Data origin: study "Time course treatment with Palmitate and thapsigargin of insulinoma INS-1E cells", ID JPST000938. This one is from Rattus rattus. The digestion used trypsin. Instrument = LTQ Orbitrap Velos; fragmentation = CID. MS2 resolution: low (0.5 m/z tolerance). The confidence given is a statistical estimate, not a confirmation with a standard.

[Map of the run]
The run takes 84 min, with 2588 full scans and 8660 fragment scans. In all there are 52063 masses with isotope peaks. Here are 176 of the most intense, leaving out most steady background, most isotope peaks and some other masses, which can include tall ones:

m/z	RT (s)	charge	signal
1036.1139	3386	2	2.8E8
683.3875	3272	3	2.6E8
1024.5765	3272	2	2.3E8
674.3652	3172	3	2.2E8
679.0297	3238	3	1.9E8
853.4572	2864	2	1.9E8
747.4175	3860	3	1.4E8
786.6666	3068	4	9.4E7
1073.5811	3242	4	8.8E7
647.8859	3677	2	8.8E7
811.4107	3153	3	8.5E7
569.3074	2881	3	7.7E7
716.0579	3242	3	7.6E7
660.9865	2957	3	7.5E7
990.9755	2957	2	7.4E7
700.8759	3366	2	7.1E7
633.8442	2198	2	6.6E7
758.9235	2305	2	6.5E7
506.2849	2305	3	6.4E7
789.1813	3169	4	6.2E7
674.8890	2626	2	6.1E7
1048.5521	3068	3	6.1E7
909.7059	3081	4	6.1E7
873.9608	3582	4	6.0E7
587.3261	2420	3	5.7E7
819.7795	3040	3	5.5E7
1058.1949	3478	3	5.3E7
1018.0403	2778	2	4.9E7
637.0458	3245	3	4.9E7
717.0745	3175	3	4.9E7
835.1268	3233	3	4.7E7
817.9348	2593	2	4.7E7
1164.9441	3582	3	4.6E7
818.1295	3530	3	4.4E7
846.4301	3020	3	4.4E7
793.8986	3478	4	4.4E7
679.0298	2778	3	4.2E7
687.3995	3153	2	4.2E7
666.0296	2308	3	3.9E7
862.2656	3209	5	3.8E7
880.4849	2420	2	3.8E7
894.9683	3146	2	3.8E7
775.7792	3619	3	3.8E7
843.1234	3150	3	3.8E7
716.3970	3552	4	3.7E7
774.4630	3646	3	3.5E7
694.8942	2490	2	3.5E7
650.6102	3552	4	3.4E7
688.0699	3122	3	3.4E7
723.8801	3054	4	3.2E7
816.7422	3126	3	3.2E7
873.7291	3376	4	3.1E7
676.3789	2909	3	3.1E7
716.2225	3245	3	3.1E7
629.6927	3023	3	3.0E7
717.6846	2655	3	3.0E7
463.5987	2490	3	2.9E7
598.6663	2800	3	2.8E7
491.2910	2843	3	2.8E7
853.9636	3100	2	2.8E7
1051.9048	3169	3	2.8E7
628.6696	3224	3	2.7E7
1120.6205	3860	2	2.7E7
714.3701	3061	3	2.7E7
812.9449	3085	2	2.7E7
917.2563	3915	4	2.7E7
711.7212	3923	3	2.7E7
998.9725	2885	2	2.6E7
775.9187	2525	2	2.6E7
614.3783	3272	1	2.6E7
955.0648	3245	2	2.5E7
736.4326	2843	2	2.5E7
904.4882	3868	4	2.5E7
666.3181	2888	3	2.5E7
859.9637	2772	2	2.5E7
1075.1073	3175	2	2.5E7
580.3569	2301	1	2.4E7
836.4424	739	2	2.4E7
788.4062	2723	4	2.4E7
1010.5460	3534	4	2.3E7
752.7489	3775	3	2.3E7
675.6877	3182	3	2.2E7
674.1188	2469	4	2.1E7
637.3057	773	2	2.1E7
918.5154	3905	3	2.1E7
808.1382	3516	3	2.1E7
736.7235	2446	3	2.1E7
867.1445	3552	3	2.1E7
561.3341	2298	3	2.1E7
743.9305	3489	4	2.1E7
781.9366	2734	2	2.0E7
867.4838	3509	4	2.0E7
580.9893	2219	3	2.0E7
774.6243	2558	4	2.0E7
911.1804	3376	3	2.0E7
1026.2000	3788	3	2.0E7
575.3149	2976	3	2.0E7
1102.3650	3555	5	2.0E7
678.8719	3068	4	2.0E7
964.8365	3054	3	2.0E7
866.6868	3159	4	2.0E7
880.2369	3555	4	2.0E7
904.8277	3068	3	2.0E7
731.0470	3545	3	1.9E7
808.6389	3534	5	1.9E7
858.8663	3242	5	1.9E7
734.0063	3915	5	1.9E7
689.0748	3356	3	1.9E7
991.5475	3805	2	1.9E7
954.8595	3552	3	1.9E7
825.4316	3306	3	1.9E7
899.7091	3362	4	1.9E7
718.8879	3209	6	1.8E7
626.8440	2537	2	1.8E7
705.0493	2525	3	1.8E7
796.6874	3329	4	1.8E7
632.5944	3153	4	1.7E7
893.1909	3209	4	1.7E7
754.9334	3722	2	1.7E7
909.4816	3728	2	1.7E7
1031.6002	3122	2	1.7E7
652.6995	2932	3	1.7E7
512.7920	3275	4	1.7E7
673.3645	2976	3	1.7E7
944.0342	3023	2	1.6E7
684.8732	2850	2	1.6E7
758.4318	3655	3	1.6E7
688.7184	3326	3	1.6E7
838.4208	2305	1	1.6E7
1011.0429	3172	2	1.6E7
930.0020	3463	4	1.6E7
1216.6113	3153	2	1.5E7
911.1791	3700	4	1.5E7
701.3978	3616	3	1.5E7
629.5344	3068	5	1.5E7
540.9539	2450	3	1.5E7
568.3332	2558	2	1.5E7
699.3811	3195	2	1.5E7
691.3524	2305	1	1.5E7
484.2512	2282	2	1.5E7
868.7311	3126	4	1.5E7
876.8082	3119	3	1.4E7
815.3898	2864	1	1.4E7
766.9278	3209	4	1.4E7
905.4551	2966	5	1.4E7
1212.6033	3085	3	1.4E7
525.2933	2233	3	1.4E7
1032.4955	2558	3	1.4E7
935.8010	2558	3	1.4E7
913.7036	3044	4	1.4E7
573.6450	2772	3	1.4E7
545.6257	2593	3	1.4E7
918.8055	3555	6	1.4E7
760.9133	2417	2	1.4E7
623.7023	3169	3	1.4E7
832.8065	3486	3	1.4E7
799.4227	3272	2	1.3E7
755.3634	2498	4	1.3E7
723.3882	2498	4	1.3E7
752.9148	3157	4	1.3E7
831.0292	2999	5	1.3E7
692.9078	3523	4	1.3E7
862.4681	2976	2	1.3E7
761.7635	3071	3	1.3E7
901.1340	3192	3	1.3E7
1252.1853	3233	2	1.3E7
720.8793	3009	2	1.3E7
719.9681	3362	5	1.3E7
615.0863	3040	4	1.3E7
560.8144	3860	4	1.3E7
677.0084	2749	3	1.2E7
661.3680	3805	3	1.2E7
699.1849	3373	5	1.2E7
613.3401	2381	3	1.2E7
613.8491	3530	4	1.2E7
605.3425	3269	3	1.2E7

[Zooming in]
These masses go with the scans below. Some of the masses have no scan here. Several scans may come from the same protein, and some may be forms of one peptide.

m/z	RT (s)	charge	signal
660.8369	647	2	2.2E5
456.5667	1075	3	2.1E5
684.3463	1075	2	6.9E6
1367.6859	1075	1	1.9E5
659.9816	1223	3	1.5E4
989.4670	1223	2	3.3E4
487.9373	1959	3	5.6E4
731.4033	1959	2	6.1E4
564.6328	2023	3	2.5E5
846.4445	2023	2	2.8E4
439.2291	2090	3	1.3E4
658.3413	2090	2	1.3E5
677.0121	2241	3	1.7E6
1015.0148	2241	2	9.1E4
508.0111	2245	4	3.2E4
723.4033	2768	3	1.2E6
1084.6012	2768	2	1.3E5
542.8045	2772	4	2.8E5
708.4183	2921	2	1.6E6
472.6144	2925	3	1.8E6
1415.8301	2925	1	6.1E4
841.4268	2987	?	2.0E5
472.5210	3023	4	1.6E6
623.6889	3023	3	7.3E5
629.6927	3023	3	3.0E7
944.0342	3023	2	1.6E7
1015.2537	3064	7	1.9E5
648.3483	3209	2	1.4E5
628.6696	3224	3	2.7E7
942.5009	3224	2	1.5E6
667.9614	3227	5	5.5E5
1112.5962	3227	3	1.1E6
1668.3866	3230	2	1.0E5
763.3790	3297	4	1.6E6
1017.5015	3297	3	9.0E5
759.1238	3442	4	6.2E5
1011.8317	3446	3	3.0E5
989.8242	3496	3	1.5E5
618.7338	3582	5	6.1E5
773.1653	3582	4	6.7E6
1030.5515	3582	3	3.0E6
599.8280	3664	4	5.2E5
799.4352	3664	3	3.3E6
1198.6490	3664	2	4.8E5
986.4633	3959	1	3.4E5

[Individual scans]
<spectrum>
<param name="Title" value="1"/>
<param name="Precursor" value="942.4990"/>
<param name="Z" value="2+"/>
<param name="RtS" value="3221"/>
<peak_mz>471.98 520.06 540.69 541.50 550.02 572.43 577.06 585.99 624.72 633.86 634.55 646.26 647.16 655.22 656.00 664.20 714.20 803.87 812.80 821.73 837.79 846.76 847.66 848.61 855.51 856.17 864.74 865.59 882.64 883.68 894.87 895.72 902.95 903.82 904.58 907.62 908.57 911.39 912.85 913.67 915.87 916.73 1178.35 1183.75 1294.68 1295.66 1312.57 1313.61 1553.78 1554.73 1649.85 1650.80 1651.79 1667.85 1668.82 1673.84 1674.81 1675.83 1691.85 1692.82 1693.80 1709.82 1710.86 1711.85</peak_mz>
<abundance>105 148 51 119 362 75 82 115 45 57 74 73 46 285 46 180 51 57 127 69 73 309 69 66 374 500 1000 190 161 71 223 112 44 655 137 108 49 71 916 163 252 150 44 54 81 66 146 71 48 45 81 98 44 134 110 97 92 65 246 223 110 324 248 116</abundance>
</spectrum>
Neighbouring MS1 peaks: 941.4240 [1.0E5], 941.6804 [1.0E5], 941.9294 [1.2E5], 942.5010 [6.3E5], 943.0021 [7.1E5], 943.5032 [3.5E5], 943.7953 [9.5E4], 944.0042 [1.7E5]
Possible identities:
  [Acetyl]-AEISDLDRQIEQLRR 99%
Protein: Serine/threonine-protein phosphatase 4 catalytic subunit (Ppp4c, Q5BJ92, Rattus norvegicus)
Marked peaks: 855.51 = b14 2+, 550.02 = y8 2+, 1709.82 = b14, 1710.86 = b14 iso1, 1691.85 = b14-H2O, 664.20 = y10 2+, 1312.57 = b11, 471.98 = y7 2+ or b8 2+, 1294.68 = b11-H2O, 572.43 = y4, 1313.61 = b11 iso1, 821.73 = y13 2+, 1183.75 = b10, 1553.78 = b13, 1554.73 = b13 iso1

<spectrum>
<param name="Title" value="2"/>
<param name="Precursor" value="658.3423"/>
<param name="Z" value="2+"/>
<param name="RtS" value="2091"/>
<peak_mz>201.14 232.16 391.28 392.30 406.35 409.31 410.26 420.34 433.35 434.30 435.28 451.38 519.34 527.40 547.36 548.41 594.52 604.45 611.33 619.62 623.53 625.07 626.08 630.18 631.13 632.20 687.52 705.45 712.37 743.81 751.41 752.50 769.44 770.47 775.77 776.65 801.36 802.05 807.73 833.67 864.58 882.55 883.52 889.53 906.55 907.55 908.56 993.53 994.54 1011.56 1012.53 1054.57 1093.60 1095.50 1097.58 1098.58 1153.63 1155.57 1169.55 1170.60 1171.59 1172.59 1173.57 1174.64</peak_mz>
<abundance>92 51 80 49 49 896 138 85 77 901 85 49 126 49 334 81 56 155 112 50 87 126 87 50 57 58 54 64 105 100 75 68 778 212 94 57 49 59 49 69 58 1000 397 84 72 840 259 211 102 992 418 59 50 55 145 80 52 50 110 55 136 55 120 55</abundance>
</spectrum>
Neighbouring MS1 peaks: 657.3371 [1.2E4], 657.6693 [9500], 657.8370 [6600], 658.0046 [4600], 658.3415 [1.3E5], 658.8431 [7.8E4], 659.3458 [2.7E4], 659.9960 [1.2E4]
Possible identities:
  [iTRAQ8plex]-EIGTSDFSR 99%
Protein: Cyclin E2 (Predicted) (Ccne2, A6JFS7, Rattus norvegicus)
Marked peaks: 882.55 = y8, 434.30 = b1, 409.31 = y3, 907.55 = b6, 769.44 = y7, 883.52 = y8 iso1, 547.36 = b2, 908.56 = b6 iso1, 770.47 = y7 iso1, 604.45 = b3, 410.26 = y3 iso1, 519.34 = a2, 611.33 = y5, 712.37 = y6, 435.28 = b1 iso1, 889.53 = b6-H2O, 548.41 = b2 iso1, 391.28 = y3-H2O, 751.41 = y7-H2O, 705.45 = b4, 1054.57 = b7, 864.58 = y8-H2O, 687.52 = b4-H2O, 406.35 = a1

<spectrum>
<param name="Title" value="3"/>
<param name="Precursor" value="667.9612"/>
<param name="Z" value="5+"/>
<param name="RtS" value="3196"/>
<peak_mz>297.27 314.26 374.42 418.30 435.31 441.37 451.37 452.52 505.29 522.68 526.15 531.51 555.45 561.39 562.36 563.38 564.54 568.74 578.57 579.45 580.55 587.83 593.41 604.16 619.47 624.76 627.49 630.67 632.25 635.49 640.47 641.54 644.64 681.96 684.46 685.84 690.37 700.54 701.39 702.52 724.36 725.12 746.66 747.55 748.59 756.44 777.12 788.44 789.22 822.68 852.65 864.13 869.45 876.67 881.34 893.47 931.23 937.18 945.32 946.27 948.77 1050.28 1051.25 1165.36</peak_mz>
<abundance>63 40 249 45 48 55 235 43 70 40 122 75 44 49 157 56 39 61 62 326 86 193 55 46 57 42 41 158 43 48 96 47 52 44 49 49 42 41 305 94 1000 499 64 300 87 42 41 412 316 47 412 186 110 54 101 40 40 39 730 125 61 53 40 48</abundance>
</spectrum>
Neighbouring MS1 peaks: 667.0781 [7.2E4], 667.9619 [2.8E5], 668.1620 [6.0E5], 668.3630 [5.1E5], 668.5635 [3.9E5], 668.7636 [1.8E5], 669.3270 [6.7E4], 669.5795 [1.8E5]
Possible identities:
  [iTRAQ8plex]-LLIEM[Oxidation]EQRLEQGQPIDDLM[Oxidation]PAQK[iTRAQ8plex] 99%
Protein: Creatine kinase B-type (Ckb, P07335, Rattus norvegicus)
Marked peaks: 724.36 = b9 2+ or y10 2+, 945.32 = b13 2+, 852.65 = b11 2+, 788.44 = y11 2+, 579.45 = y2, 747.55 = y4, 374.42 = y4 2+, 451.37 = y1, 881.34 = b12 2+ or y13 2+, 748.59 = y4 iso1, 580.55 = y2 iso1, 531.51 = b2, 1050.28 = b15 2+, 644.64 = b3, 561.39 = y2-H2O, 1165.36 = b17 2+, 418.30 = b1, 452.52 = y1 iso1

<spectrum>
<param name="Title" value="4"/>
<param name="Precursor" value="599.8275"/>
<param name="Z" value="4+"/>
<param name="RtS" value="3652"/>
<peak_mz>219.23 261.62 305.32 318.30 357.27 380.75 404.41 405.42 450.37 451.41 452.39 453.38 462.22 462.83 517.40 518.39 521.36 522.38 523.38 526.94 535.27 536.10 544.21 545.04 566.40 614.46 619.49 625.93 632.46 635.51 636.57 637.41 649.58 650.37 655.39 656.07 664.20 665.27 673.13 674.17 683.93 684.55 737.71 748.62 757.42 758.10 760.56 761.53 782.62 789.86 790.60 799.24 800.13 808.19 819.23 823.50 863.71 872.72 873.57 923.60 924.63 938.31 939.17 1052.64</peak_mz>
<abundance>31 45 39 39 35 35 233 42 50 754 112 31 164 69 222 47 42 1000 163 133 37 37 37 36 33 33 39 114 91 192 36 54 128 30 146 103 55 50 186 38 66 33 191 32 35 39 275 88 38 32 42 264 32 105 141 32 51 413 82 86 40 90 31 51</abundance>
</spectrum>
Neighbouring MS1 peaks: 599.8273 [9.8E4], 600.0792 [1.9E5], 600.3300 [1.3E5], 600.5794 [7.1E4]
Possible identities:
  [iTRAQ8plex]-VLDQYEQEGFTFLAK[iTRAQ8plex] 99%
Protein: Ubiquitin-like modifier-activating enzyme ATG7 (Atg7, Q641Y5, Rattus norvegicus)
Marked peaks: 522.38 = y2, 451.41 = y1, 872.72 = b12-H2O 2+, 760.56 = b4, 799.24 = b11-H2O 2+, 404.41 = b1, 517.40 = b2, 635.51 = y3, 737.71 = y10 2+, 673.13 = y9 2+, 523.38 = y2 iso1, 655.39 = b8 2+, 819.23 = y11 2+, 526.94 = b6 2+, 452.39 = y1 iso1, 808.19 = b11 2+, 632.46 = b3, 938.31 = b13 2+, 761.53 = b4 iso1, 923.60 = b5, 683.93 = b9 2+, 1052.64 = b6, 518.39 = b2 iso1, 405.42 = b1 iso1, 924.63 = b5 iso1, 318.30 = y3 2+, 782.62 = y4, 636.57 = y3 iso1, 757.42 = b10 2+, 614.46 = b3-H2O

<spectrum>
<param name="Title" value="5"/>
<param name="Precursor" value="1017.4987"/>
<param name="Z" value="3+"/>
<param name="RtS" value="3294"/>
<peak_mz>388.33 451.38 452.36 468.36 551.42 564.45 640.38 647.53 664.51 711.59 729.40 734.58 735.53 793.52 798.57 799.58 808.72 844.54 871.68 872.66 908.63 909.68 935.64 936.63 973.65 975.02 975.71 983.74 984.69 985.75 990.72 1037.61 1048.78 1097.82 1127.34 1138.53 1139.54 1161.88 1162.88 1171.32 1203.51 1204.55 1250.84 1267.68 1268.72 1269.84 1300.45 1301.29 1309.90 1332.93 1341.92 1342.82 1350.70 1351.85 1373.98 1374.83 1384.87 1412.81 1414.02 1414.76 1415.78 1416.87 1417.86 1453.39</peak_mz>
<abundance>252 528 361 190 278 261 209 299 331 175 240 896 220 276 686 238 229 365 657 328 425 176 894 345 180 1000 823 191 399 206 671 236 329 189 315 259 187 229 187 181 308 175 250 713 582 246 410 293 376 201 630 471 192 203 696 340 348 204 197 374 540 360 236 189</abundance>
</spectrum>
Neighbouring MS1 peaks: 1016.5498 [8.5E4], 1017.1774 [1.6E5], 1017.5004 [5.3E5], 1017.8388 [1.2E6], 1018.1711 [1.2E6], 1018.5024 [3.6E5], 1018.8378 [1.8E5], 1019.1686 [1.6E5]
Possible identities:
  [iTRAQ8plex]-M[Oxidation]VIEDETEFC[Carbamidomethyl]GEELLHSM[Oxidation]LK[iTRAQ8plex] 99%
Protein: Cap-specific mRNA (nucleoside-2'-O-)-methyltransferase 1 (Cmtr1, Q5U2Z5, Rattus norvegicus)
Marked peaks: 935.64 = y5, 1267.68 = b8, 798.57 = y4, 1268.72 = b8 iso1, 451.38 = y1, 908.63 = b5, 1300.45 = y19 2+, 1414.76 = b9, 936.63 = y5 iso1, 664.51 = b3, 1048.78 = y6, 1127.34 = b16 2+, 551.42 = b2, 793.52 = b4, 564.45 = y2, 1138.53 = b7, 1250.84 = y18 2+, 799.58 = y4 iso1, 1037.61 = b6, 1161.88 = y7, 468.36 = y5 2+, 1139.54 = b7 iso1, 1162.88 = y7 iso1, 909.68 = b5 iso1, 711.59 = y3

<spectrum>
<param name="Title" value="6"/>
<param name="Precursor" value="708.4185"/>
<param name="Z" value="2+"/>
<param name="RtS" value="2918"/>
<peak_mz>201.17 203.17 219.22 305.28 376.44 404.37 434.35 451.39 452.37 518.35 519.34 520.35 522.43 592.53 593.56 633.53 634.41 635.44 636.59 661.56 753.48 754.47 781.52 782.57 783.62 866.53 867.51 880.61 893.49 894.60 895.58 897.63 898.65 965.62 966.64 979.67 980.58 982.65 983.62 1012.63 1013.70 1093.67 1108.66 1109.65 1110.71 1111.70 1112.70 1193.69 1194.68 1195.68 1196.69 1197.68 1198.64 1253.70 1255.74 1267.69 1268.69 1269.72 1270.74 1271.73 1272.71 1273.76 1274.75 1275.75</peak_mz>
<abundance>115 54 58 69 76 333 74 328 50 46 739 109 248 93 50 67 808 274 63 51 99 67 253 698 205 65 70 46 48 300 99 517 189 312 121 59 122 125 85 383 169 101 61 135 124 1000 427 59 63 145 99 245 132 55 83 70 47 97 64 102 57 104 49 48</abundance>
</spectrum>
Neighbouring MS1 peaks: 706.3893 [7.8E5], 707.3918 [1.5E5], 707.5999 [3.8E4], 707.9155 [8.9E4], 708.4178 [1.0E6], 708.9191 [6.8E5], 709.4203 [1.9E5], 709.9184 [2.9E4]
Possible identities:
  [iTRAQ8plex]-VDDFLAK[iTRAQ8plex] 99%
Protein: 6-phosphogluconate dehydrogenase, decarboxylating (Pgd, P85968, Rattus norvegicus)
Marked peaks: 634.41 = b3, 519.34 = b2, 782.57 = y4, 897.63 = y5, 1012.63 = y6, 404.37 = b1, 451.39 = y1, 965.62 = b6, 894.60 = b5, 781.52 = b4, 522.43 = y2, 783.62 = y4 iso1, 898.65 = y5 iso1, 1013.70 = y6 iso1, 966.64 = b6 iso1, 520.35 = b2 iso1, 753.48 = a4, 895.58 = b5 iso1, 376.44 = a1, 434.35 = y1-NH3, 866.53 = a5, 452.37 = y1 iso1, 880.61 = y5-NH3

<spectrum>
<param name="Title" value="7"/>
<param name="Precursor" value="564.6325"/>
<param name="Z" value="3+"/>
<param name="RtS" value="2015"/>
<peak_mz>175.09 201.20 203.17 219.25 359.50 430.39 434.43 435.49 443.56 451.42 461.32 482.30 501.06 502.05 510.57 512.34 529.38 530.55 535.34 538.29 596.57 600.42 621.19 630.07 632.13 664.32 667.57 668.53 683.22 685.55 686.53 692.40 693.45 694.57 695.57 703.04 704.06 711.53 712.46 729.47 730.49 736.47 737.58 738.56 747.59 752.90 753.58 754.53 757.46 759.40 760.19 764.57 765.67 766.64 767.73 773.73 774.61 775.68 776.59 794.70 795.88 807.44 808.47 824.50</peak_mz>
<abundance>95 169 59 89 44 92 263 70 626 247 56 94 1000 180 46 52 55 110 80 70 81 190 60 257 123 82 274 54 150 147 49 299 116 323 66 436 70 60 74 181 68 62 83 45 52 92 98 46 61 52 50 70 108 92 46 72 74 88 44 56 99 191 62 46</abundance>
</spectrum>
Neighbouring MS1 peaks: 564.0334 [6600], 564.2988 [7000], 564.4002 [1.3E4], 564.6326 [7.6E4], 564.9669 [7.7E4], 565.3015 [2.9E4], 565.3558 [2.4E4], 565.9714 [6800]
Possible identities:
  [iTRAQ8plex]-EEEDREVAAAIR 99%
Protein: RING-type E3 ubiquitin transferase (Zfp598, D3ZR64, Rattus norvegicus)
Marked peaks: 501.06 = y9 2+, 443.56 = y8 2+, 703.04 = b10 2+, 692.40 = b3, 667.57 = b9 2+, 434.43 = b1 or y8-H2O 2+, 630.07 = y11 2+, 807.44 = b4, 600.42 = y6, 729.47 = y7, 632.13 = b8 2+, 693.45 = b3 iso1, 175.09 = y1, 482.30 = b5 2+, 430.39 = y4, 664.32 = a3, 596.57 = b7 2+, 535.34 = a2, 712.46 = y7-NH3, 730.49 = y7 iso1, 808.47 = b4 iso1, 759.40 = b11 2+

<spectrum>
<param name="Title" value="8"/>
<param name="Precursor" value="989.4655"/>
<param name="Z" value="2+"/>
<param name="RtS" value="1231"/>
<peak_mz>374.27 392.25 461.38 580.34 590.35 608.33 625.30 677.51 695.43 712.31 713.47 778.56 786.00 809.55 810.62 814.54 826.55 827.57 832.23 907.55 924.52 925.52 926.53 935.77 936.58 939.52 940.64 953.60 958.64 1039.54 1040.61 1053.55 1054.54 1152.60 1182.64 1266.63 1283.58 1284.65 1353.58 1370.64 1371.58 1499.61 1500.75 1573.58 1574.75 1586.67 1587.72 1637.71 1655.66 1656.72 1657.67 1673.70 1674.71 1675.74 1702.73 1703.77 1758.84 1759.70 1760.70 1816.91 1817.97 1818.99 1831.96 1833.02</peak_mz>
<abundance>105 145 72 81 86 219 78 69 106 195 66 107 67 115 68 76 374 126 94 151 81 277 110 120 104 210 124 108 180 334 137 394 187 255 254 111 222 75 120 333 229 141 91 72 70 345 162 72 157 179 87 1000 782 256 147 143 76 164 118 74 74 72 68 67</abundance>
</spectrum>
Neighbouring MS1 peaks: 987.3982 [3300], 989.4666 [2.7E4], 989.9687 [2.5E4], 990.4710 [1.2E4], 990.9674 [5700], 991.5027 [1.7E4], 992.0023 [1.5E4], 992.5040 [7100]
Possible identities:
  [iTRAQ8plex]-SSESTENINSGYETR 99%
Protein: Inactive histone-lysine N-methyltransferase 2E (Kmt2e, A0A8I6ASP1, Rattus norvegicus)
Marked peaks: 1053.55 = y9, 826.55 = y7, 1586.67 = y14, 1039.54 = b7, 1370.64 = y12, 925.52 = b6, 1152.60 = b8, 1182.64 = y10, 1371.58 = y12 iso1, 1283.58 = y11, 608.33 = b3, 939.52 = y8, 712.31 = y6, 1054.54 = y9 iso1, 1587.72 = y14 iso1, 907.55 = b6-H2O, 1702.73 = b13, 392.25 = b1, 1703.77 = b13 iso1, 1499.61 = y13, 1040.61 = b7 iso1, 827.57 = y7 iso1, 940.64 = y8 iso1, 1353.58 = b10 or y12-NH3, 1266.63 = b9, 926.53 = b6 iso1, 778.56 = b5-H2O, 695.43 = b4, 1500.75 = y13 iso1, 590.35 = b3-H2O, 580.34 = a3, 625.30 = y5, 1284.65 = y11 iso1, 461.38 = b2-H2O, 713.47 = y6 iso1

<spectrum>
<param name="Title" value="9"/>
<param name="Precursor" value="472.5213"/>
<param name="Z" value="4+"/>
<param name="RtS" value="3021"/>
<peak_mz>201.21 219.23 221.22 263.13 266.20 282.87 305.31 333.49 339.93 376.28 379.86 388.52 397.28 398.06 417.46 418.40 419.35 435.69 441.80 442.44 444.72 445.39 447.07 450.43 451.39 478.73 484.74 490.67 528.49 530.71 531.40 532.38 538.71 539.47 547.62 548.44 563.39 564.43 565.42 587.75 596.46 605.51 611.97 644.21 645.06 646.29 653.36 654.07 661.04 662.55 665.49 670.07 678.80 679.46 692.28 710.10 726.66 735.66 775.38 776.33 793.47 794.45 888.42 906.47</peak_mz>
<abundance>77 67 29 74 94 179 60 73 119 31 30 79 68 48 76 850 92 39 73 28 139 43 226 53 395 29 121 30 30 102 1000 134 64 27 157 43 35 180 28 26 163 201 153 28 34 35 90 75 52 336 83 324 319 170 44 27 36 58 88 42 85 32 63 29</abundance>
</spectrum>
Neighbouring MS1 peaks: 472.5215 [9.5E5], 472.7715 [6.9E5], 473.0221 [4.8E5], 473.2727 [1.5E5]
Possible identities:
  [iTRAQ8plex]-LIFDGNEETLK[iTRAQ8plex] 99%
Protein: Carnitine O-palmitoyltransferase 2, mitochondrial (Cpt2, A6JYT6, Rattus norvegicus)
Marked peaks: 531.40 = b2, 418.40 = b1, 451.39 = y1, 662.55 = b9 2+, 670.07 = y9-H2O 2+, 678.80 = y9 2+, 605.51 = y8 2+, 564.43 = y2, 282.87 = y2 2+, 596.46 = y8-H2O 2+, 547.62 = b7 2+ or y7 2+, 611.97 = b8 2+, 532.38 = b2 iso1, 339.93 = b3 2+, 266.20 = b2 2+, 419.35 = b1 iso1, 653.36 = b9-H2O 2+, 793.47 = b4, 665.49 = y3, 565.42 = y2 iso1

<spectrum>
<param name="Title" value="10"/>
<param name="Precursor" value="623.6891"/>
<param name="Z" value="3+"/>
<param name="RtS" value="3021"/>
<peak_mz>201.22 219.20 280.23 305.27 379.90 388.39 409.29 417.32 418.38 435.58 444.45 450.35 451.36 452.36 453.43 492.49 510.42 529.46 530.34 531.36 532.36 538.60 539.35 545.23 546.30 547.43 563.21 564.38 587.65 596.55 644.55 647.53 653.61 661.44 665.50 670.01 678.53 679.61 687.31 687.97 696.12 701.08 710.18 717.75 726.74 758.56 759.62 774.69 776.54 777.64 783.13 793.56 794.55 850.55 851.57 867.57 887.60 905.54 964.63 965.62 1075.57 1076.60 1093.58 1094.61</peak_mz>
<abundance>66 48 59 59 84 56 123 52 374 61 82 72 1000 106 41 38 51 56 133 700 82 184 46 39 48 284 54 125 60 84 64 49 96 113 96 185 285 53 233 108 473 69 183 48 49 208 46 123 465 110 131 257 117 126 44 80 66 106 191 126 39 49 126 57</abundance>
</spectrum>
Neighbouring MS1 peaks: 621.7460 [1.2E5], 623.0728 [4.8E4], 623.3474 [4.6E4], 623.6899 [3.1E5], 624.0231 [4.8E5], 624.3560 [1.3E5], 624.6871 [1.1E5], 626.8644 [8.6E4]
Possible identities:
  [iTRAQ8plex]-LIFDGNEE[Dehydrated]TLK[iTRAQ8plex] 45%
  [iTRAQ8plex]-LIFDGNEET[Dehydrated]LK[iTRAQ8plex] 40%
The fragments leave the site open.
Protein: Carnitine O-palmitoyltransferase 2, mitochondrial (Cpt2, A6JYT6, Rattus norvegicus)
Marked peaks (best match): 451.36 = y1, 531.36 = b2, 776.54 = y4, 418.38 = b1, 678.53 = b3, 547.43 = b7 2+ or y2-NH3, 793.56 = b4, 758.56 = y4-H2O, 964.63 = b6, 670.01 = y9 2+, 538.60 = b7-H2O 2+ or y7 2+, 710.18 = b10 2+, 965.62 = b6 iso1, 850.55 = b5, 1093.58 = b7, 564.38 = y2, 794.55 = b4 iso1, 777.64 = y4 iso1, 452.36 = y1 iso1, 905.54 = y5, 653.61 = b9 2+, 665.50 = y3, 596.55 = y8 2+, 532.36 = b2 iso1, 444.45 = y5-H2O 2+, 701.08 = b10-H2O 2+, 887.60 = y5-H2O, 644.55 = b9-H2O 2+, 1094.61 = b7 iso1, 679.61 = b3 iso1, 510.42 = y6 2+, 1076.60 = y7, 647.53 = y3-H2O, 759.62 = y4-H2O iso1, 851.57 = b5 iso1

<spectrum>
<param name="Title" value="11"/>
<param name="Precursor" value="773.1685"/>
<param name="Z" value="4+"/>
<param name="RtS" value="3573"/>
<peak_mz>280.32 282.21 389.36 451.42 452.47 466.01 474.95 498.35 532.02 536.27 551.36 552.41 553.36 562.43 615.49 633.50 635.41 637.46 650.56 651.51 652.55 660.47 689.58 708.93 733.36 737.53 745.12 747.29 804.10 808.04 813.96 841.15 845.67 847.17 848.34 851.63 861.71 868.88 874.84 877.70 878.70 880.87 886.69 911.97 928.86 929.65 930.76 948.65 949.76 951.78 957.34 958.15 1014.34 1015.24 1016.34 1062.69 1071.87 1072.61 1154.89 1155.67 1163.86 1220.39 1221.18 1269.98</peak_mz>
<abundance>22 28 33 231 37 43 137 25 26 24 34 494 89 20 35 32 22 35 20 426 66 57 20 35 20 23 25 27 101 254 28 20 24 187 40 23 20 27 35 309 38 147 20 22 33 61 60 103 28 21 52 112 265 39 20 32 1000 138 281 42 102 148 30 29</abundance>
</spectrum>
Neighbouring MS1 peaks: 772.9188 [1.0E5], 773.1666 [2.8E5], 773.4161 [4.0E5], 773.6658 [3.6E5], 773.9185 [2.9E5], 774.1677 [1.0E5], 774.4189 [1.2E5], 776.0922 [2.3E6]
Possible identities:
  [iTRAQ8plex]-DNTPLVERFETFC[Carbamidomethyl]LDPSLVTK[iTRAQ8plex] 99%
Protein: Signal recognition particle subunit SRP68 (Srp68, A0A8I6G2B2, Rattus norvegicus)
Marked peaks: 1071.87 = b15 2+, 552.41 = y2, 651.51 = y3, 877.70 = b12 2+, 1154.89 = b17-H2O 2+, 1014.34 = b14 2+, 451.42 = y1, 1220.39 = b18 2+, 474.95 = y6 2+, 948.65 = y6, 1163.86 = b17 2+, 804.10 = b11 2+, 553.36 = y2 iso1, 652.55 = y3 iso1, 452.47 = y1 iso1, 633.50 = y3-H2O, 949.76 = y6 iso1, 845.67 = b5, 851.63 = y5, 635.41 = b3

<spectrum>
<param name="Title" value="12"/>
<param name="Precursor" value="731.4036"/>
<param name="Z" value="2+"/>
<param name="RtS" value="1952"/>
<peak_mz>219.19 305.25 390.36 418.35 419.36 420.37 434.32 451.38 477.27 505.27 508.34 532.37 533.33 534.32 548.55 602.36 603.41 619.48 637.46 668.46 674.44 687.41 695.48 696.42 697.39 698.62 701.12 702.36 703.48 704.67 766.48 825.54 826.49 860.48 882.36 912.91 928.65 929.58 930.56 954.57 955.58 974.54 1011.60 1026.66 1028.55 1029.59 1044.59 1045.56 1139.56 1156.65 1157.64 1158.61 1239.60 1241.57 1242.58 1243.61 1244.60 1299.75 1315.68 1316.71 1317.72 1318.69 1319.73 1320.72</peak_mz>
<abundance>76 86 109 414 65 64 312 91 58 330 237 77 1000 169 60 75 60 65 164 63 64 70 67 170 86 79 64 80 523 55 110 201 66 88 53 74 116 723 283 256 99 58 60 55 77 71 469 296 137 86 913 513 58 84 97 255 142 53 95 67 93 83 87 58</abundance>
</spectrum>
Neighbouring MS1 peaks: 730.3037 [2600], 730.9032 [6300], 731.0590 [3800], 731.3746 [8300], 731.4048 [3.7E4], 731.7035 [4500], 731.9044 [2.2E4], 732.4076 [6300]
Possible identities:
  [iTRAQ8plex]-IDYEEGK[iTRAQ8plex] 99%
Protein: PHD finger protein 20-like protein 1 (Phf20l1, Q4V9H5, Rattus norvegicus)
Marked peaks: 533.33 = b2, 929.58 = y5, 1044.59 = y6, 418.35 = b1, 505.27 = a2, 434.32 = y1-NH3, 1045.56 = y6 iso1, 930.56 = y5 iso1, 954.57 = b5, 508.34 = y2, 825.54 = b4, 696.42 = b3, 534.32 = b2 iso1, 637.46 = y3, 766.48 = y4, 390.36 = a1, 955.58 = b5 iso1, 451.38 = y1, 697.39 = b3 iso1, 826.49 = b4 iso1, 419.36 = b1 iso1, 619.48 = y3-H2O, 668.46 = a3, 1011.60 = b6, 1026.66 = y6-H2O

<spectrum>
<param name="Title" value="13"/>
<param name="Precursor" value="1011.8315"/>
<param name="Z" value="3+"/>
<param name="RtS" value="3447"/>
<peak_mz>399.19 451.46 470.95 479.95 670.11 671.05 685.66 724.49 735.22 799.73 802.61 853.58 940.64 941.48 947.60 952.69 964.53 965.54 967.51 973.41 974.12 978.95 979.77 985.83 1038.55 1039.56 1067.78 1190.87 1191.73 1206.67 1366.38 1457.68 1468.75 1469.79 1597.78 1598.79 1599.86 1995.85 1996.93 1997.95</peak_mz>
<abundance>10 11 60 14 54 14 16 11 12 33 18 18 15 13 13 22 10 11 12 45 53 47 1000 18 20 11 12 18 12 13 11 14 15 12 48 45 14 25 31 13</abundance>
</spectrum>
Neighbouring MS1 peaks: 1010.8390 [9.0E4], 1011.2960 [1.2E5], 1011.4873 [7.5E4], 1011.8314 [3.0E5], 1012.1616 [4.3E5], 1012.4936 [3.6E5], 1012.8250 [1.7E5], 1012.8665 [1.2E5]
Possible identities:
  [iTRAQ8plex]-LIRDFQEYVEPGEDFPAS[Phospho]PQRR 75%
Protein: Cytoplasmic dynein 1 light intermediate chain 1 (Dync1li1, Q9QXU8, Rattus norvegicus), if the peptide is right
Marked peaks: 470.95 = y8-H3PO4 2+, 1597.78 = b10, 978.95 = y16 2+, 1598.79 = b10 iso1, 799.73 = b10 2+, 1996.93 = b14 iso1, 1995.85 = b14, 1038.55 = y8, 1039.56 = y8 iso1

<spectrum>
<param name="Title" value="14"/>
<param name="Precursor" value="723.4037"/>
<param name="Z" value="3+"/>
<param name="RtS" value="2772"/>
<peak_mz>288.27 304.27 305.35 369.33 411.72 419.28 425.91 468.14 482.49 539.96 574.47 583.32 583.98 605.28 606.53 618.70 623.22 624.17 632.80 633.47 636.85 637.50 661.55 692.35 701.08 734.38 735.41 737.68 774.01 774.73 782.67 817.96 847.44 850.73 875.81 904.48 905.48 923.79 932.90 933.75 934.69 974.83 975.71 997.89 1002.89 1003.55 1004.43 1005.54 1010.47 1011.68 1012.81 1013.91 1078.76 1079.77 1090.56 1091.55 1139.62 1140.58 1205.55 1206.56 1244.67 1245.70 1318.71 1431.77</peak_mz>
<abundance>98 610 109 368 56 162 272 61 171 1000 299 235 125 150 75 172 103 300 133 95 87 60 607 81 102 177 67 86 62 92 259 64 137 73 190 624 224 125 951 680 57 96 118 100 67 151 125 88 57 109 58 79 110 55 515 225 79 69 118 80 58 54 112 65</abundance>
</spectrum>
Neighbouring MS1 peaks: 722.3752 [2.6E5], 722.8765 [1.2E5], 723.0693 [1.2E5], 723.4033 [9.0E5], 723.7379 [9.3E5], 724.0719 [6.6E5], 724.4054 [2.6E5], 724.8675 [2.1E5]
Possible identities:
  [iTRAQ8plex]-K[iTRAQ8plex]ILDSVGIEADDER 99%
Protein: Large ribosomal subunit protein P2 (Rplp2, P02401, Rattus norvegicus)
Marked peaks: 539.96 = b4 2+, 932.90 = b12 2+, 904.48 = y8, 304.27 = y2, 661.55 = b7 2+, 1090.56 = y10, 369.33 = b1 2+, 425.91 = b2 2+, 782.67 = b9 2+, 1091.55 = y10 iso1, 905.48 = y8 iso1, 875.81 = b11 2+, 734.38 = y6, 482.49 = b3 2+, 419.28 = y3, 1003.55 = y9, 605.28 = y5, 847.44 = y7, 1205.55 = y11, 1318.71 = y12, 1078.76 = b4, 997.89 = b13 2+, 737.68 = b1, 1206.56 = y11 iso1, 850.73 = b2, 735.41 = y6 iso1, 1431.77 = y13, 817.96 = b10 2+, 1079.77 = b4 iso1

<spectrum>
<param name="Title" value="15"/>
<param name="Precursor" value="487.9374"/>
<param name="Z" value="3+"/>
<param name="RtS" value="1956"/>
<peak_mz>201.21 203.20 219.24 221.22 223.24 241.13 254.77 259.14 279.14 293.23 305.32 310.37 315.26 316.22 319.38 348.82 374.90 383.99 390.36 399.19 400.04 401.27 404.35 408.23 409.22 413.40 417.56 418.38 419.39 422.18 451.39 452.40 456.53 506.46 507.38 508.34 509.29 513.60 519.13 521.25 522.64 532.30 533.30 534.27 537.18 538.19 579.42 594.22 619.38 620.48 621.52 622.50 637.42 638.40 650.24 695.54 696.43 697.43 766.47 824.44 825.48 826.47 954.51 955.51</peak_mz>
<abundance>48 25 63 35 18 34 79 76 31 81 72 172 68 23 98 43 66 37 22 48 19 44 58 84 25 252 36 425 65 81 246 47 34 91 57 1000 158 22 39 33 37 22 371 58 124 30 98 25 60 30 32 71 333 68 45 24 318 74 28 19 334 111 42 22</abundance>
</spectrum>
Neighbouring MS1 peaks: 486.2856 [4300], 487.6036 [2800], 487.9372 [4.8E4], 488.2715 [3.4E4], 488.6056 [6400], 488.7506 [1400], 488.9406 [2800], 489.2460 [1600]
Same neutral mass as scan 12, in a different charge state and at about the same time. Recurring here: scan 12's b2, b3, b4, b5, y1, y2, y3 and y4.
Possible identities:
  [iTRAQ8plex]-IDYEEGK[iTRAQ8plex] 99%
Protein: PHD finger protein 20-like protein 1 (Phf20l1, Q4V9H5, Rattus norvegicus)
Marked peaks: 508.34 = y2, 418.38 = b1, 533.30 = b2, 825.48 = b4, 637.42 = y3, 696.43 = b3, 413.40 = b4 2+, 451.39 = y1, 509.29 = y2 iso1, 826.47 = b4 iso1, 319.38 = y3 2+, 506.46 = b6 2+, 697.43 = b3 iso1, 638.40 = y3 iso1, 419.39 = b1 iso1, 619.38 = y3-H2O, 534.27 = b2 iso1, 452.40 = y1 iso1, 954.51 = b5, 766.47 = y4, 955.51 = b5 iso1, 390.36 = a1

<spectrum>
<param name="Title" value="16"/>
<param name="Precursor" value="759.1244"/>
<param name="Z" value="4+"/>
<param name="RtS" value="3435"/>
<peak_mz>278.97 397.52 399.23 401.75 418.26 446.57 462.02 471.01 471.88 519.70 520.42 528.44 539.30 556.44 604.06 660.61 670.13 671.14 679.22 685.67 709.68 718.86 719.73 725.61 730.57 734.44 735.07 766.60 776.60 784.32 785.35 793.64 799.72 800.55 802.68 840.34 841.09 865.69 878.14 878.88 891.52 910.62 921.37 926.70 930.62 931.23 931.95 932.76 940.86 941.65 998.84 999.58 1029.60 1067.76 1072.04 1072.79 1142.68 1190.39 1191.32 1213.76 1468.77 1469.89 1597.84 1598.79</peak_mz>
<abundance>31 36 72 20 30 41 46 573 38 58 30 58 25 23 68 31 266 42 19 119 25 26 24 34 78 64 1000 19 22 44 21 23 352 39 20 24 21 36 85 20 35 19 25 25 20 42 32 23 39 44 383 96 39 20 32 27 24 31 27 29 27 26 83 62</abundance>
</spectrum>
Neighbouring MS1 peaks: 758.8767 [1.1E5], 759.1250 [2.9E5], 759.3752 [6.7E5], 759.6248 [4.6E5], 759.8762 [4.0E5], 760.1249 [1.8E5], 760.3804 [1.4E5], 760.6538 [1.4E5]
Possible identities:
  [iTRAQ8plex]-LIRDFQEYVEPGEDFPAS[Phospho]PQRR 95%
Protein: Cytoplasmic dynein 1 light intermediate chain 1 (Dync1li1, Q9QXU8, Rattus norvegicus)
Marked peaks: 735.07 = precursor-H3PO4 4+, 471.01 = y8-H3PO4 2+, 998.84 = b14 2+, 799.72 = b10 2+, 670.13 = y11 2+ or y12-H3PO4 2+, 685.67 = b8 2+, 1597.84 = b10, 734.44 = y13-H3PO4 2+, 1598.79 = b10 iso1, 519.70 = y8 2+, 528.44 = y9-H3PO4 2+, 865.69 = y15-H3PO4 2+, 891.52 = y7, 1072.04 = b15 2+, 418.26 = b1, 1468.77 = b9, 1469.89 = b9 iso1, 718.86 = y12 2+, 793.64 = y7-H3PO4, 556.44 = y4, 1067.76 = y18-H3PO4 2+

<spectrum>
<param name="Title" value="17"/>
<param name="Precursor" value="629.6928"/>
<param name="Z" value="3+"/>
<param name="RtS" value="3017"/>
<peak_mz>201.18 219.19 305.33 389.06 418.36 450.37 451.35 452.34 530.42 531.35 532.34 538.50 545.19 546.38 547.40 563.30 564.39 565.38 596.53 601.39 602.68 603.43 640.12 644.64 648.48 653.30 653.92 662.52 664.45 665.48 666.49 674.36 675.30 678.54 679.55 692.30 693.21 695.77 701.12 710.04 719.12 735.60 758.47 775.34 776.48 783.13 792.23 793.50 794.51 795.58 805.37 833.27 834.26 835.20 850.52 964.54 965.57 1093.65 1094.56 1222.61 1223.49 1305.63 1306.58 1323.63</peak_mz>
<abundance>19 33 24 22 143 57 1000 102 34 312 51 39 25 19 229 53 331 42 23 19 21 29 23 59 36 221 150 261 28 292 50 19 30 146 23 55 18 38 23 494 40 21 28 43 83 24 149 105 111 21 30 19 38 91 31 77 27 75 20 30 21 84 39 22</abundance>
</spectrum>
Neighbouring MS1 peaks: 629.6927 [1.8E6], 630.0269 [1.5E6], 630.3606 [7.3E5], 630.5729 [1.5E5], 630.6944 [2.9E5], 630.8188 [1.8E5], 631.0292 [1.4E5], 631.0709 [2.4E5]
Same neutral mass as scan 9, at another charge and at about the same time. Recurring here: that scan's b1, b2, b4, b9 2+, y1, y2 and y3.
Possible identities:
  [iTRAQ8plex]-LIFDGNEETLK[iTRAQ8plex] 99%
Protein: Carnitine O-palmitoyltransferase 2, mitochondrial (Cpt2, A6JYT6, Rattus norvegicus)
Marked peaks: 451.35 = y1, 710.04 = b10-H2O 2+, 564.39 = y2, 531.35 = b2, 665.48 = y3, 662.52 = b9 2+, 547.40 = b7 2+ or y2-NH3, 653.30 = b9-H2O 2+, 678.54 = b3, 418.36 = b1, 794.51 = y4, 793.50 = b4, 452.34 = y1 iso1, 1305.63 = b9-H2O, 776.48 = y4-H2O, 964.54 = b6, 1093.65 = b7, 532.34 = b2 iso1, 666.49 = y3 iso1, 565.38 = y2 iso1, 719.12 = b10 2+, 1306.58 = b9-H2O iso1, 648.48 = y3-NH3, 850.52 = b5, 1222.61 = b8, 965.57 = b6 iso1, 679.55 = b3 iso1, 1323.63 = b9, 795.58 = y4 iso1, 1223.49 = b8 iso1, 735.60 = y10 2+

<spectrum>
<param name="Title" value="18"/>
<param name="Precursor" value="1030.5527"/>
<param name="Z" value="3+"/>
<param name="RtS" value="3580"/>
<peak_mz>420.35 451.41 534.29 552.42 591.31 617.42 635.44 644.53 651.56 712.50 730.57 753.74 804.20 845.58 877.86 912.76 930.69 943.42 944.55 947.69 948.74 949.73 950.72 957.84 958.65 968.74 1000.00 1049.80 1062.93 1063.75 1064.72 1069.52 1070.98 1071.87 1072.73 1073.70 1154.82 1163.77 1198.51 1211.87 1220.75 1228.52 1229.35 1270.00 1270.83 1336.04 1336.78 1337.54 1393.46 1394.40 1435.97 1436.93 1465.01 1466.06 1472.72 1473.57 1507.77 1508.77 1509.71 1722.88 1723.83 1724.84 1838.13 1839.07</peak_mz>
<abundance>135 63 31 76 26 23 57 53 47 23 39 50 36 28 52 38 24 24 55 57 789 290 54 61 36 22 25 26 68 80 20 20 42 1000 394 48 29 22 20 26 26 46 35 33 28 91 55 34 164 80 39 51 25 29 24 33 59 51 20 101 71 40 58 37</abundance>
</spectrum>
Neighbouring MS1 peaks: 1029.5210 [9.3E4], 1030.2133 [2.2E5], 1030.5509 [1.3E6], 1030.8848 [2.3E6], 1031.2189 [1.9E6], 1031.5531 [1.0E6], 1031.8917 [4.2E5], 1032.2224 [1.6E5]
The same neutral mass as scan 11, at another charge and at about the same time. Recurring here: scan 11's b5, b11 2+, b15 2+, b17 2+, y1, y2, y3 and y6.
Possible identities:
  [iTRAQ8plex]-DNTPLVERFETFC[Carbamidomethyl]LDPSLVTK[iTRAQ8plex] 99%
Protein: Signal recognition particle subunit SRP68 (Srp68, A0A8I6G2B2, Rattus norvegicus)
Marked peaks: 1071.87 = b15 2+, 948.74 = y6, 949.73 = y6 iso1, 420.35 = b1, 1336.04 = y20 2+, 1063.75 = y7, 552.42 = y2, 451.41 = y1, 635.44 = b3, 1336.78 = y9, 944.55 = b6, 753.74 = b10 2+, 651.56 = y3, 804.20 = b11 2+, 534.29 = b2, 845.58 = b5, 930.69 = y6-H2O, 617.42 = b3-H2O, 1163.77 = b17 2+, 1064.72 = y7 iso1

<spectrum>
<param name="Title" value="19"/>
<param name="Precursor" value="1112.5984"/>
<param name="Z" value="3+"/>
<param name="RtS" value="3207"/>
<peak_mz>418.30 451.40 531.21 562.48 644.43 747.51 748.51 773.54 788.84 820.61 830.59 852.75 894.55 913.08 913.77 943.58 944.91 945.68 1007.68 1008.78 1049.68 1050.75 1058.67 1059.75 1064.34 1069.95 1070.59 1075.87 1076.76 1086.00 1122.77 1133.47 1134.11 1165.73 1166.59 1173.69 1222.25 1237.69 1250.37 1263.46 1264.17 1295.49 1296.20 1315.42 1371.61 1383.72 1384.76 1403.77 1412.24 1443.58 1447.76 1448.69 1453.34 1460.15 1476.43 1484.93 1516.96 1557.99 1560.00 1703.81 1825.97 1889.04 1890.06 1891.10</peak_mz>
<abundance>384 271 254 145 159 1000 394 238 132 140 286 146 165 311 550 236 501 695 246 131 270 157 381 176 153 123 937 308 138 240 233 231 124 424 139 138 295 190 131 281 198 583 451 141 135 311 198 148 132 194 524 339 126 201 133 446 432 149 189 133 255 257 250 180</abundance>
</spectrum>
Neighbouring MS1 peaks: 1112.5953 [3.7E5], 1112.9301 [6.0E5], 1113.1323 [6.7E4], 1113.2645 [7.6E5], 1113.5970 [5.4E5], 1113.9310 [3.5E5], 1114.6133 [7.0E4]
Same neutral mass as scan 3, in a different charge state and at about the same time. The peaks in common include scan 3's b1, b3, b11 2+, b13 2+, y1 and y4.
Possible identities:
  [iTRAQ8plex]-LLIEM[Oxidation]EQRLEQGQPIDDLM[Oxidation]PAQK[iTRAQ8plex] 99%
Protein: Creatine kinase B-type (Ckb, P07335, Rattus norvegicus)
Marked peaks: 747.51 = y4, 945.68 = y14 2+, 1295.49 = b19 2+, 1447.76 = y10, 944.91 = b13 2+, 748.51 = y4 iso1, 418.30 = b1, 1448.69 = y10 iso1, 451.40 = y1, 1049.68 = b6, 1889.04 = b13, 1007.68 = y6, 773.54 = b4, 1122.77 = y7, 1460.15 = y22 2+, 1443.58 = b22 2+, 1237.69 = y8, 894.55 = y5, 644.43 = b3, 1050.75 = b6 iso1, 1557.99 = b10-H2O, 852.75 = b11 2+, 1703.81 = b11, 788.84 = y11 2+ or b10 2+, 1008.78 = y6 iso1

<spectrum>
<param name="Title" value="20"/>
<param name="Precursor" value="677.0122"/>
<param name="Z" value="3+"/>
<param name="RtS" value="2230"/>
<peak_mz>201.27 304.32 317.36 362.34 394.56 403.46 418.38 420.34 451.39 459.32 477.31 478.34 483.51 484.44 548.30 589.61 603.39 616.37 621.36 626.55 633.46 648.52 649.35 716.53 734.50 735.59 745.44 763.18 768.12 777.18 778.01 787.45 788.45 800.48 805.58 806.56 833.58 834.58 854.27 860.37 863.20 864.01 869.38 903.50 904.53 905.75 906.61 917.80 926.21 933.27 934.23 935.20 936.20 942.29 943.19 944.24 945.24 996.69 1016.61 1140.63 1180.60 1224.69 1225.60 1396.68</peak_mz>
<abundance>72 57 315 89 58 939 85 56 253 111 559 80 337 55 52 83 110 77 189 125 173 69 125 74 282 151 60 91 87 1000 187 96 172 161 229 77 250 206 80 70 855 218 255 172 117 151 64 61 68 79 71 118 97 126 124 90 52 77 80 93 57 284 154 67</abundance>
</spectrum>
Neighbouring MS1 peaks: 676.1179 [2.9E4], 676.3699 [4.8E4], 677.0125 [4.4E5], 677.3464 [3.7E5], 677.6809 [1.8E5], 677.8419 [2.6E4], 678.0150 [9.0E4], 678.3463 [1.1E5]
Possible identities:
  [iTRAQ8plex]-GDGSIVYLDGDRTNSR 99%
Protein: Deubiquitinating protein VCPIP1 (Vcpip1, Q8CF97, Rattus norvegicus)
Marked peaks: 777.18 = y14 2+ or b12 2+, 403.46 = y7 2+, 477.31 = y4 or b2, 317.36 = y5 2+, 1224.69 = b9, 734.50 = b5, 833.58 = b6, 805.58 = y7 or a6, 621.36 = b4, 633.46 = y5, 788.45 = y7-NH3, 903.50 = y8-NH3, 1225.60 = b9 iso1, 735.59 = b5 iso1, 904.53 = y8-NH3 iso1, 459.32 = b2-H2O or y4-H2O, 603.39 = b4-H2O, 787.45 = y7-H2O, 362.34 = b1, 768.12 = b12-H2O 2+ or y14-H2O 2+, 996.69 = b7, 616.37 = y5-NH3, 716.53 = b5-H2O, 648.52 = y11 2+, 1396.68 = b11

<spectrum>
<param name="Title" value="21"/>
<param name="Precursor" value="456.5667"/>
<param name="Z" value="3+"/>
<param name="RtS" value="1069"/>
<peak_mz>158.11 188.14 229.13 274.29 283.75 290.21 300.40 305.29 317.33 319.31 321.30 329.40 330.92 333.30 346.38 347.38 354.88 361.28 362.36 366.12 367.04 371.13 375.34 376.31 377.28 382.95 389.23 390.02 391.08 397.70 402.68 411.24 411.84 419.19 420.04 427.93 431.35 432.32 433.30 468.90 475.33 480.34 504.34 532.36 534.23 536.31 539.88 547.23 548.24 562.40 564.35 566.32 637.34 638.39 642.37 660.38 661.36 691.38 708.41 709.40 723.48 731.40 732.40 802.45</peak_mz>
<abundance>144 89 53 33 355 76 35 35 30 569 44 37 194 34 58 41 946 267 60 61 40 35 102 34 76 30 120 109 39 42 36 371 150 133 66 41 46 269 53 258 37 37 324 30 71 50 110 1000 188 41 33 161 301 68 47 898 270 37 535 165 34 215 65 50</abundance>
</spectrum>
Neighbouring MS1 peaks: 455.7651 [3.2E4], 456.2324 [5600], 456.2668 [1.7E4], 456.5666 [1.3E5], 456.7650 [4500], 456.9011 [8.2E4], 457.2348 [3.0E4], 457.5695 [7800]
Possible identities:
  [iTRAQ8plex]-NM[Oxidation]AALDAADR 99%
Protein: CDP-diacylglycerol--inositol 3-phosphatidyltransferase (Cdipt, P70500, Rattus norvegicus)
Marked peaks: 547.23 = y5, 354.88 = b4 2+, 660.38 = y6, 319.31 = b3 2+, 708.41 = b4, 411.24 = b5 2+, 283.75 = b2 2+, 504.34 = b7 2+, 637.34 = b3, 661.36 = y6 iso1, 432.32 = y4, 361.28 = y3, 468.90 = b6 2+, 731.40 = y7, 330.92 = y6 2+, 548.24 = y5 iso1, 709.40 = b4 iso1, 566.32 = b2, 158.11 = y1-NH3, 419.19 = b1, 539.88 = b8 2+, 290.21 = y2, 638.39 = b3 iso1, 732.40 = y7 iso1, 362.36 = y3 iso1, 433.30 = y4 iso1, 802.45 = y8, 642.37 = y6-H2O, 691.38 = b4-NH3, 475.33 = y9 2+, 274.29 = y5 2+

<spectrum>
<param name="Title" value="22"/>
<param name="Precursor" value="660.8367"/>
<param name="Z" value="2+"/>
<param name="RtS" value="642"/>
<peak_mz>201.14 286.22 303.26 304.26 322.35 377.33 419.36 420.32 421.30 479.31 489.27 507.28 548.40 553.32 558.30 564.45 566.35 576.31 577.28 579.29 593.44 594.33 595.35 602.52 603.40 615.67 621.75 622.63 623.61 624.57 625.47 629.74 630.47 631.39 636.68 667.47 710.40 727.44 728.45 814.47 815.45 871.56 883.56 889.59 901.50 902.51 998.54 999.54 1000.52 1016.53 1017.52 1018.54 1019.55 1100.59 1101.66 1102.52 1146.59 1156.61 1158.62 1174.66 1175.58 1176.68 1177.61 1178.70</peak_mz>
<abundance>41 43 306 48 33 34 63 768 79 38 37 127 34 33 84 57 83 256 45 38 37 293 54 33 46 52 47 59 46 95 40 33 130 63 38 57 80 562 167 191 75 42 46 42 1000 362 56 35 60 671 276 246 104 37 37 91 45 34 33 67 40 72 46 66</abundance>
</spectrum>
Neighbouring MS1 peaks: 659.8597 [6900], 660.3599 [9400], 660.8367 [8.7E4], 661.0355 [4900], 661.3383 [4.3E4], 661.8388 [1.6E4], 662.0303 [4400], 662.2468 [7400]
Possible identities:
  [iTRAQ8plex]-DSSPPTEQR 99%
Protein: ADP-sugar pyrophosphatase (Nudt5, Q6AY63, Rattus norvegicus)
Marked peaks: 901.50 = y8, 420.32 = b1, 727.44 = y6, 902.51 = y8 iso1, 303.26 = y2, 594.33 = b3, 576.31 = b3-H2O, 814.47 = y7, 728.45 = y6 iso1, 630.47 = y5, 507.28 = b2, 566.35 = a3, 710.40 = y6-NH3, 421.30 = b1 iso1, 815.45 = y7 iso1, 631.39 = y5 iso1, 1000.52 = b7-H2O, 595.35 = b3 iso1, 883.56 = y8-H2O, 1146.59 = b8, 577.28 = b3-H2O iso1, 286.22 = y2-NH3, 871.56 = b6-H2O, 889.59 = b6, 479.31 = a2, 489.27 = b2-H2O

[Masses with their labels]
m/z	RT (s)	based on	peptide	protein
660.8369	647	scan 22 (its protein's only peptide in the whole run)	[iTRAQ8plex]-DSSPPTEQR	Nudt5 (rests on one peptide)
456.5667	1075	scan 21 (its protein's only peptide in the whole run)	[iTRAQ8plex]-NM[Oxidation]AALDAADR	Cdipt (rests on one peptide)
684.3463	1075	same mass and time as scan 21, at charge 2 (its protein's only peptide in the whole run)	[iTRAQ8plex]-NM[Oxidation]AALDAADR	Cdipt (rests on one peptide)
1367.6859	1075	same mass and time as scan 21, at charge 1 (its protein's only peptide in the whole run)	[iTRAQ8plex]-NM[Oxidation]AALDAADR	Cdipt (rests on one peptide)
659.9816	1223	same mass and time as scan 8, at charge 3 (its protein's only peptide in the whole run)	[iTRAQ8plex]-SSESTENINSGYETR	Kmt2e (rests on one peptide)
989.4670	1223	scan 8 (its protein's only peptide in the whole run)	[iTRAQ8plex]-SSESTENINSGYETR	Kmt2e (rests on one peptide)
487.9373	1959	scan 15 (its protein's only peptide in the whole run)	[iTRAQ8plex]-IDYEEGK[iTRAQ8plex]	Phf20l1 (rests on one peptide)
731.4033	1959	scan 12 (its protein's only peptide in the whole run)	[iTRAQ8plex]-IDYEEGK[iTRAQ8plex]	Phf20l1 (rests on one peptide)
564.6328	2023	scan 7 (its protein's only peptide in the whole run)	[iTRAQ8plex]-EEEDREVAAAIR	Zfp598 (rests on one peptide)
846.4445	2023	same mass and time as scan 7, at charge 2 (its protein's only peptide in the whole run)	[iTRAQ8plex]-EEEDREVAAAIR	Zfp598 (rests on one peptide)
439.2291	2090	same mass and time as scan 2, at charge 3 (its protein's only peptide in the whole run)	[iTRAQ8plex]-EIGTSDFSR	Ccne2 (rests on one peptide)
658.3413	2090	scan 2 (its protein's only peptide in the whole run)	[iTRAQ8plex]-EIGTSDFSR	Ccne2 (rests on one peptide)
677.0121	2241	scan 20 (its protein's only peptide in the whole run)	[iTRAQ8plex]-GDGSIVYLDGDRTNSR	Vcpip1 (rests on one peptide)
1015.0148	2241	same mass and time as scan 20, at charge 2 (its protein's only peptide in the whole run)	[iTRAQ8plex]-GDGSIVYLDGDRTNSR	Vcpip1 (rests on one peptide)
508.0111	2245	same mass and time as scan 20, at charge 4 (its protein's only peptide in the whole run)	[iTRAQ8plex]-GDGSIVYLDGDRTNSR	Vcpip1 (rests on one peptide)
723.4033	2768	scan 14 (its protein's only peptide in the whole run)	[iTRAQ8plex]-K[iTRAQ8plex]ILDSVGIEADDER	Rplp2 (rests on one peptide)
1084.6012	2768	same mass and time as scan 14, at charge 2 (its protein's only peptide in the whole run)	[iTRAQ8plex]-K[iTRAQ8plex]ILDSVGIEADDER	Rplp2 (rests on one peptide)
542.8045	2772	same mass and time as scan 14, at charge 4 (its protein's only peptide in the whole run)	[iTRAQ8plex]-K[iTRAQ8plex]ILDSVGIEADDER	Rplp2 (rests on one peptide)
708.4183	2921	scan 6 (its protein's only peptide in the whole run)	[iTRAQ8plex]-VDDFLAK[iTRAQ8plex]	Pgd (rests on one peptide)
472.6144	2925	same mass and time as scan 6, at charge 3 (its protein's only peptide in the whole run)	[iTRAQ8plex]-VDDFLAK[iTRAQ8plex]	Pgd (rests on one peptide)
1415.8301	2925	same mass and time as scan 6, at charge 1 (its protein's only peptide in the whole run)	[iTRAQ8plex]-VDDFLAK[iTRAQ8plex]	Pgd (rests on one peptide)
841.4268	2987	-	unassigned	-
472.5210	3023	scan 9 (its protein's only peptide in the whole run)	[iTRAQ8plex]-LIFDGNEETLK[iTRAQ8plex]	Cpt2 (rests on one peptide)
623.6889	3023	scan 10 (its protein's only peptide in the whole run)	[iTRAQ8plex]-LIFDGNEE[Dehydrated]TLK[iTRAQ8plex] (site uncertain)	Cpt2 (rests on one peptide)
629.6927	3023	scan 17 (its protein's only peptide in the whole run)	[iTRAQ8plex]-LIFDGNEETLK[iTRAQ8plex]	Cpt2 (rests on one peptide)
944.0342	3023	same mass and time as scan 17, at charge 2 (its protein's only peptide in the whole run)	[iTRAQ8plex]-LIFDGNEETLK[iTRAQ8plex]	Cpt2 (rests on one peptide)
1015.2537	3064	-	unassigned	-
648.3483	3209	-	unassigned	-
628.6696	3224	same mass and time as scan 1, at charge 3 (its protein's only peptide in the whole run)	[Acetyl]-AEISDLDRQIEQLRR	Ppp4c (rests on one peptide)
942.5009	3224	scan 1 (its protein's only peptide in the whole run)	[Acetyl]-AEISDLDRQIEQLRR	Ppp4c (rests on one peptide)
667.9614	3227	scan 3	[iTRAQ8plex]-LLIEM[Oxidation]EQRLEQGQPIDDLM[Oxidation]PAQK[iTRAQ8plex]	Ckb
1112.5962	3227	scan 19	[iTRAQ8plex]-LLIEM[Oxidation]EQRLEQGQPIDDLM[Oxidation]PAQK[iTRAQ8plex]	Ckb
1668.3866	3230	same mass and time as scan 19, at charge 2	[iTRAQ8plex]-LLIEM[Oxidation]EQRLEQGQPIDDLM[Oxidation]PAQK[iTRAQ8plex]	Ckb
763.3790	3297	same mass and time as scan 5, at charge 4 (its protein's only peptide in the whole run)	[iTRAQ8plex]-M[Oxidation]VIEDETEFC[Carbamidomethyl]GEELLHSM[Oxidation]LK[iTRAQ8plex]	Cmtr1 (rests on one peptide)
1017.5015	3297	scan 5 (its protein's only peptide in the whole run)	[iTRAQ8plex]-M[Oxidation]VIEDETEFC[Carbamidomethyl]GEELLHSM[Oxidation]LK[iTRAQ8plex]	Cmtr1 (rests on one peptide)
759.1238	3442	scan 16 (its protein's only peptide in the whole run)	[iTRAQ8plex]-LIRDFQEYVEPGEDFPAS[Phospho]PQRR	Dync1li1 (rests on one peptide)
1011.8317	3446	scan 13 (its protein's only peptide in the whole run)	[iTRAQ8plex]-LIRDFQEYVEPGEDFPAS[Phospho]PQRR (uncertain)	Dync1li1, if the peptide is right (rests on one peptide)
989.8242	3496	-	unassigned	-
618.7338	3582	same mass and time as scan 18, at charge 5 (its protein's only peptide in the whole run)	[iTRAQ8plex]-DNTPLVERFETFC[Carbamidomethyl]LDPSLVTK[iTRAQ8plex]	Srp68 (rests on one peptide)
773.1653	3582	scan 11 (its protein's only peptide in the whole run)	[iTRAQ8plex]-DNTPLVERFETFC[Carbamidomethyl]LDPSLVTK[iTRAQ8plex]	Srp68 (rests on one peptide)
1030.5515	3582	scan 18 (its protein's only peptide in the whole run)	[iTRAQ8plex]-DNTPLVERFETFC[Carbamidomethyl]LDPSLVTK[iTRAQ8plex]	Srp68 (rests on one peptide)
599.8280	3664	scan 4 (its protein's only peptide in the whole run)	[iTRAQ8plex]-VLDQYEQEGFTFLAK[iTRAQ8plex]	Atg7 (rests on one peptide)
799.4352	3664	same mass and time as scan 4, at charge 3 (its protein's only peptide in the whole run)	[iTRAQ8plex]-VLDQYEQEGFTFLAK[iTRAQ8plex]	Atg7 (rests on one peptide)
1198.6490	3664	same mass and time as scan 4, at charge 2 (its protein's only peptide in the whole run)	[iTRAQ8plex]-VLDQYEQEGFTFLAK[iTRAQ8plex]	Atg7 (rests on one peptide)
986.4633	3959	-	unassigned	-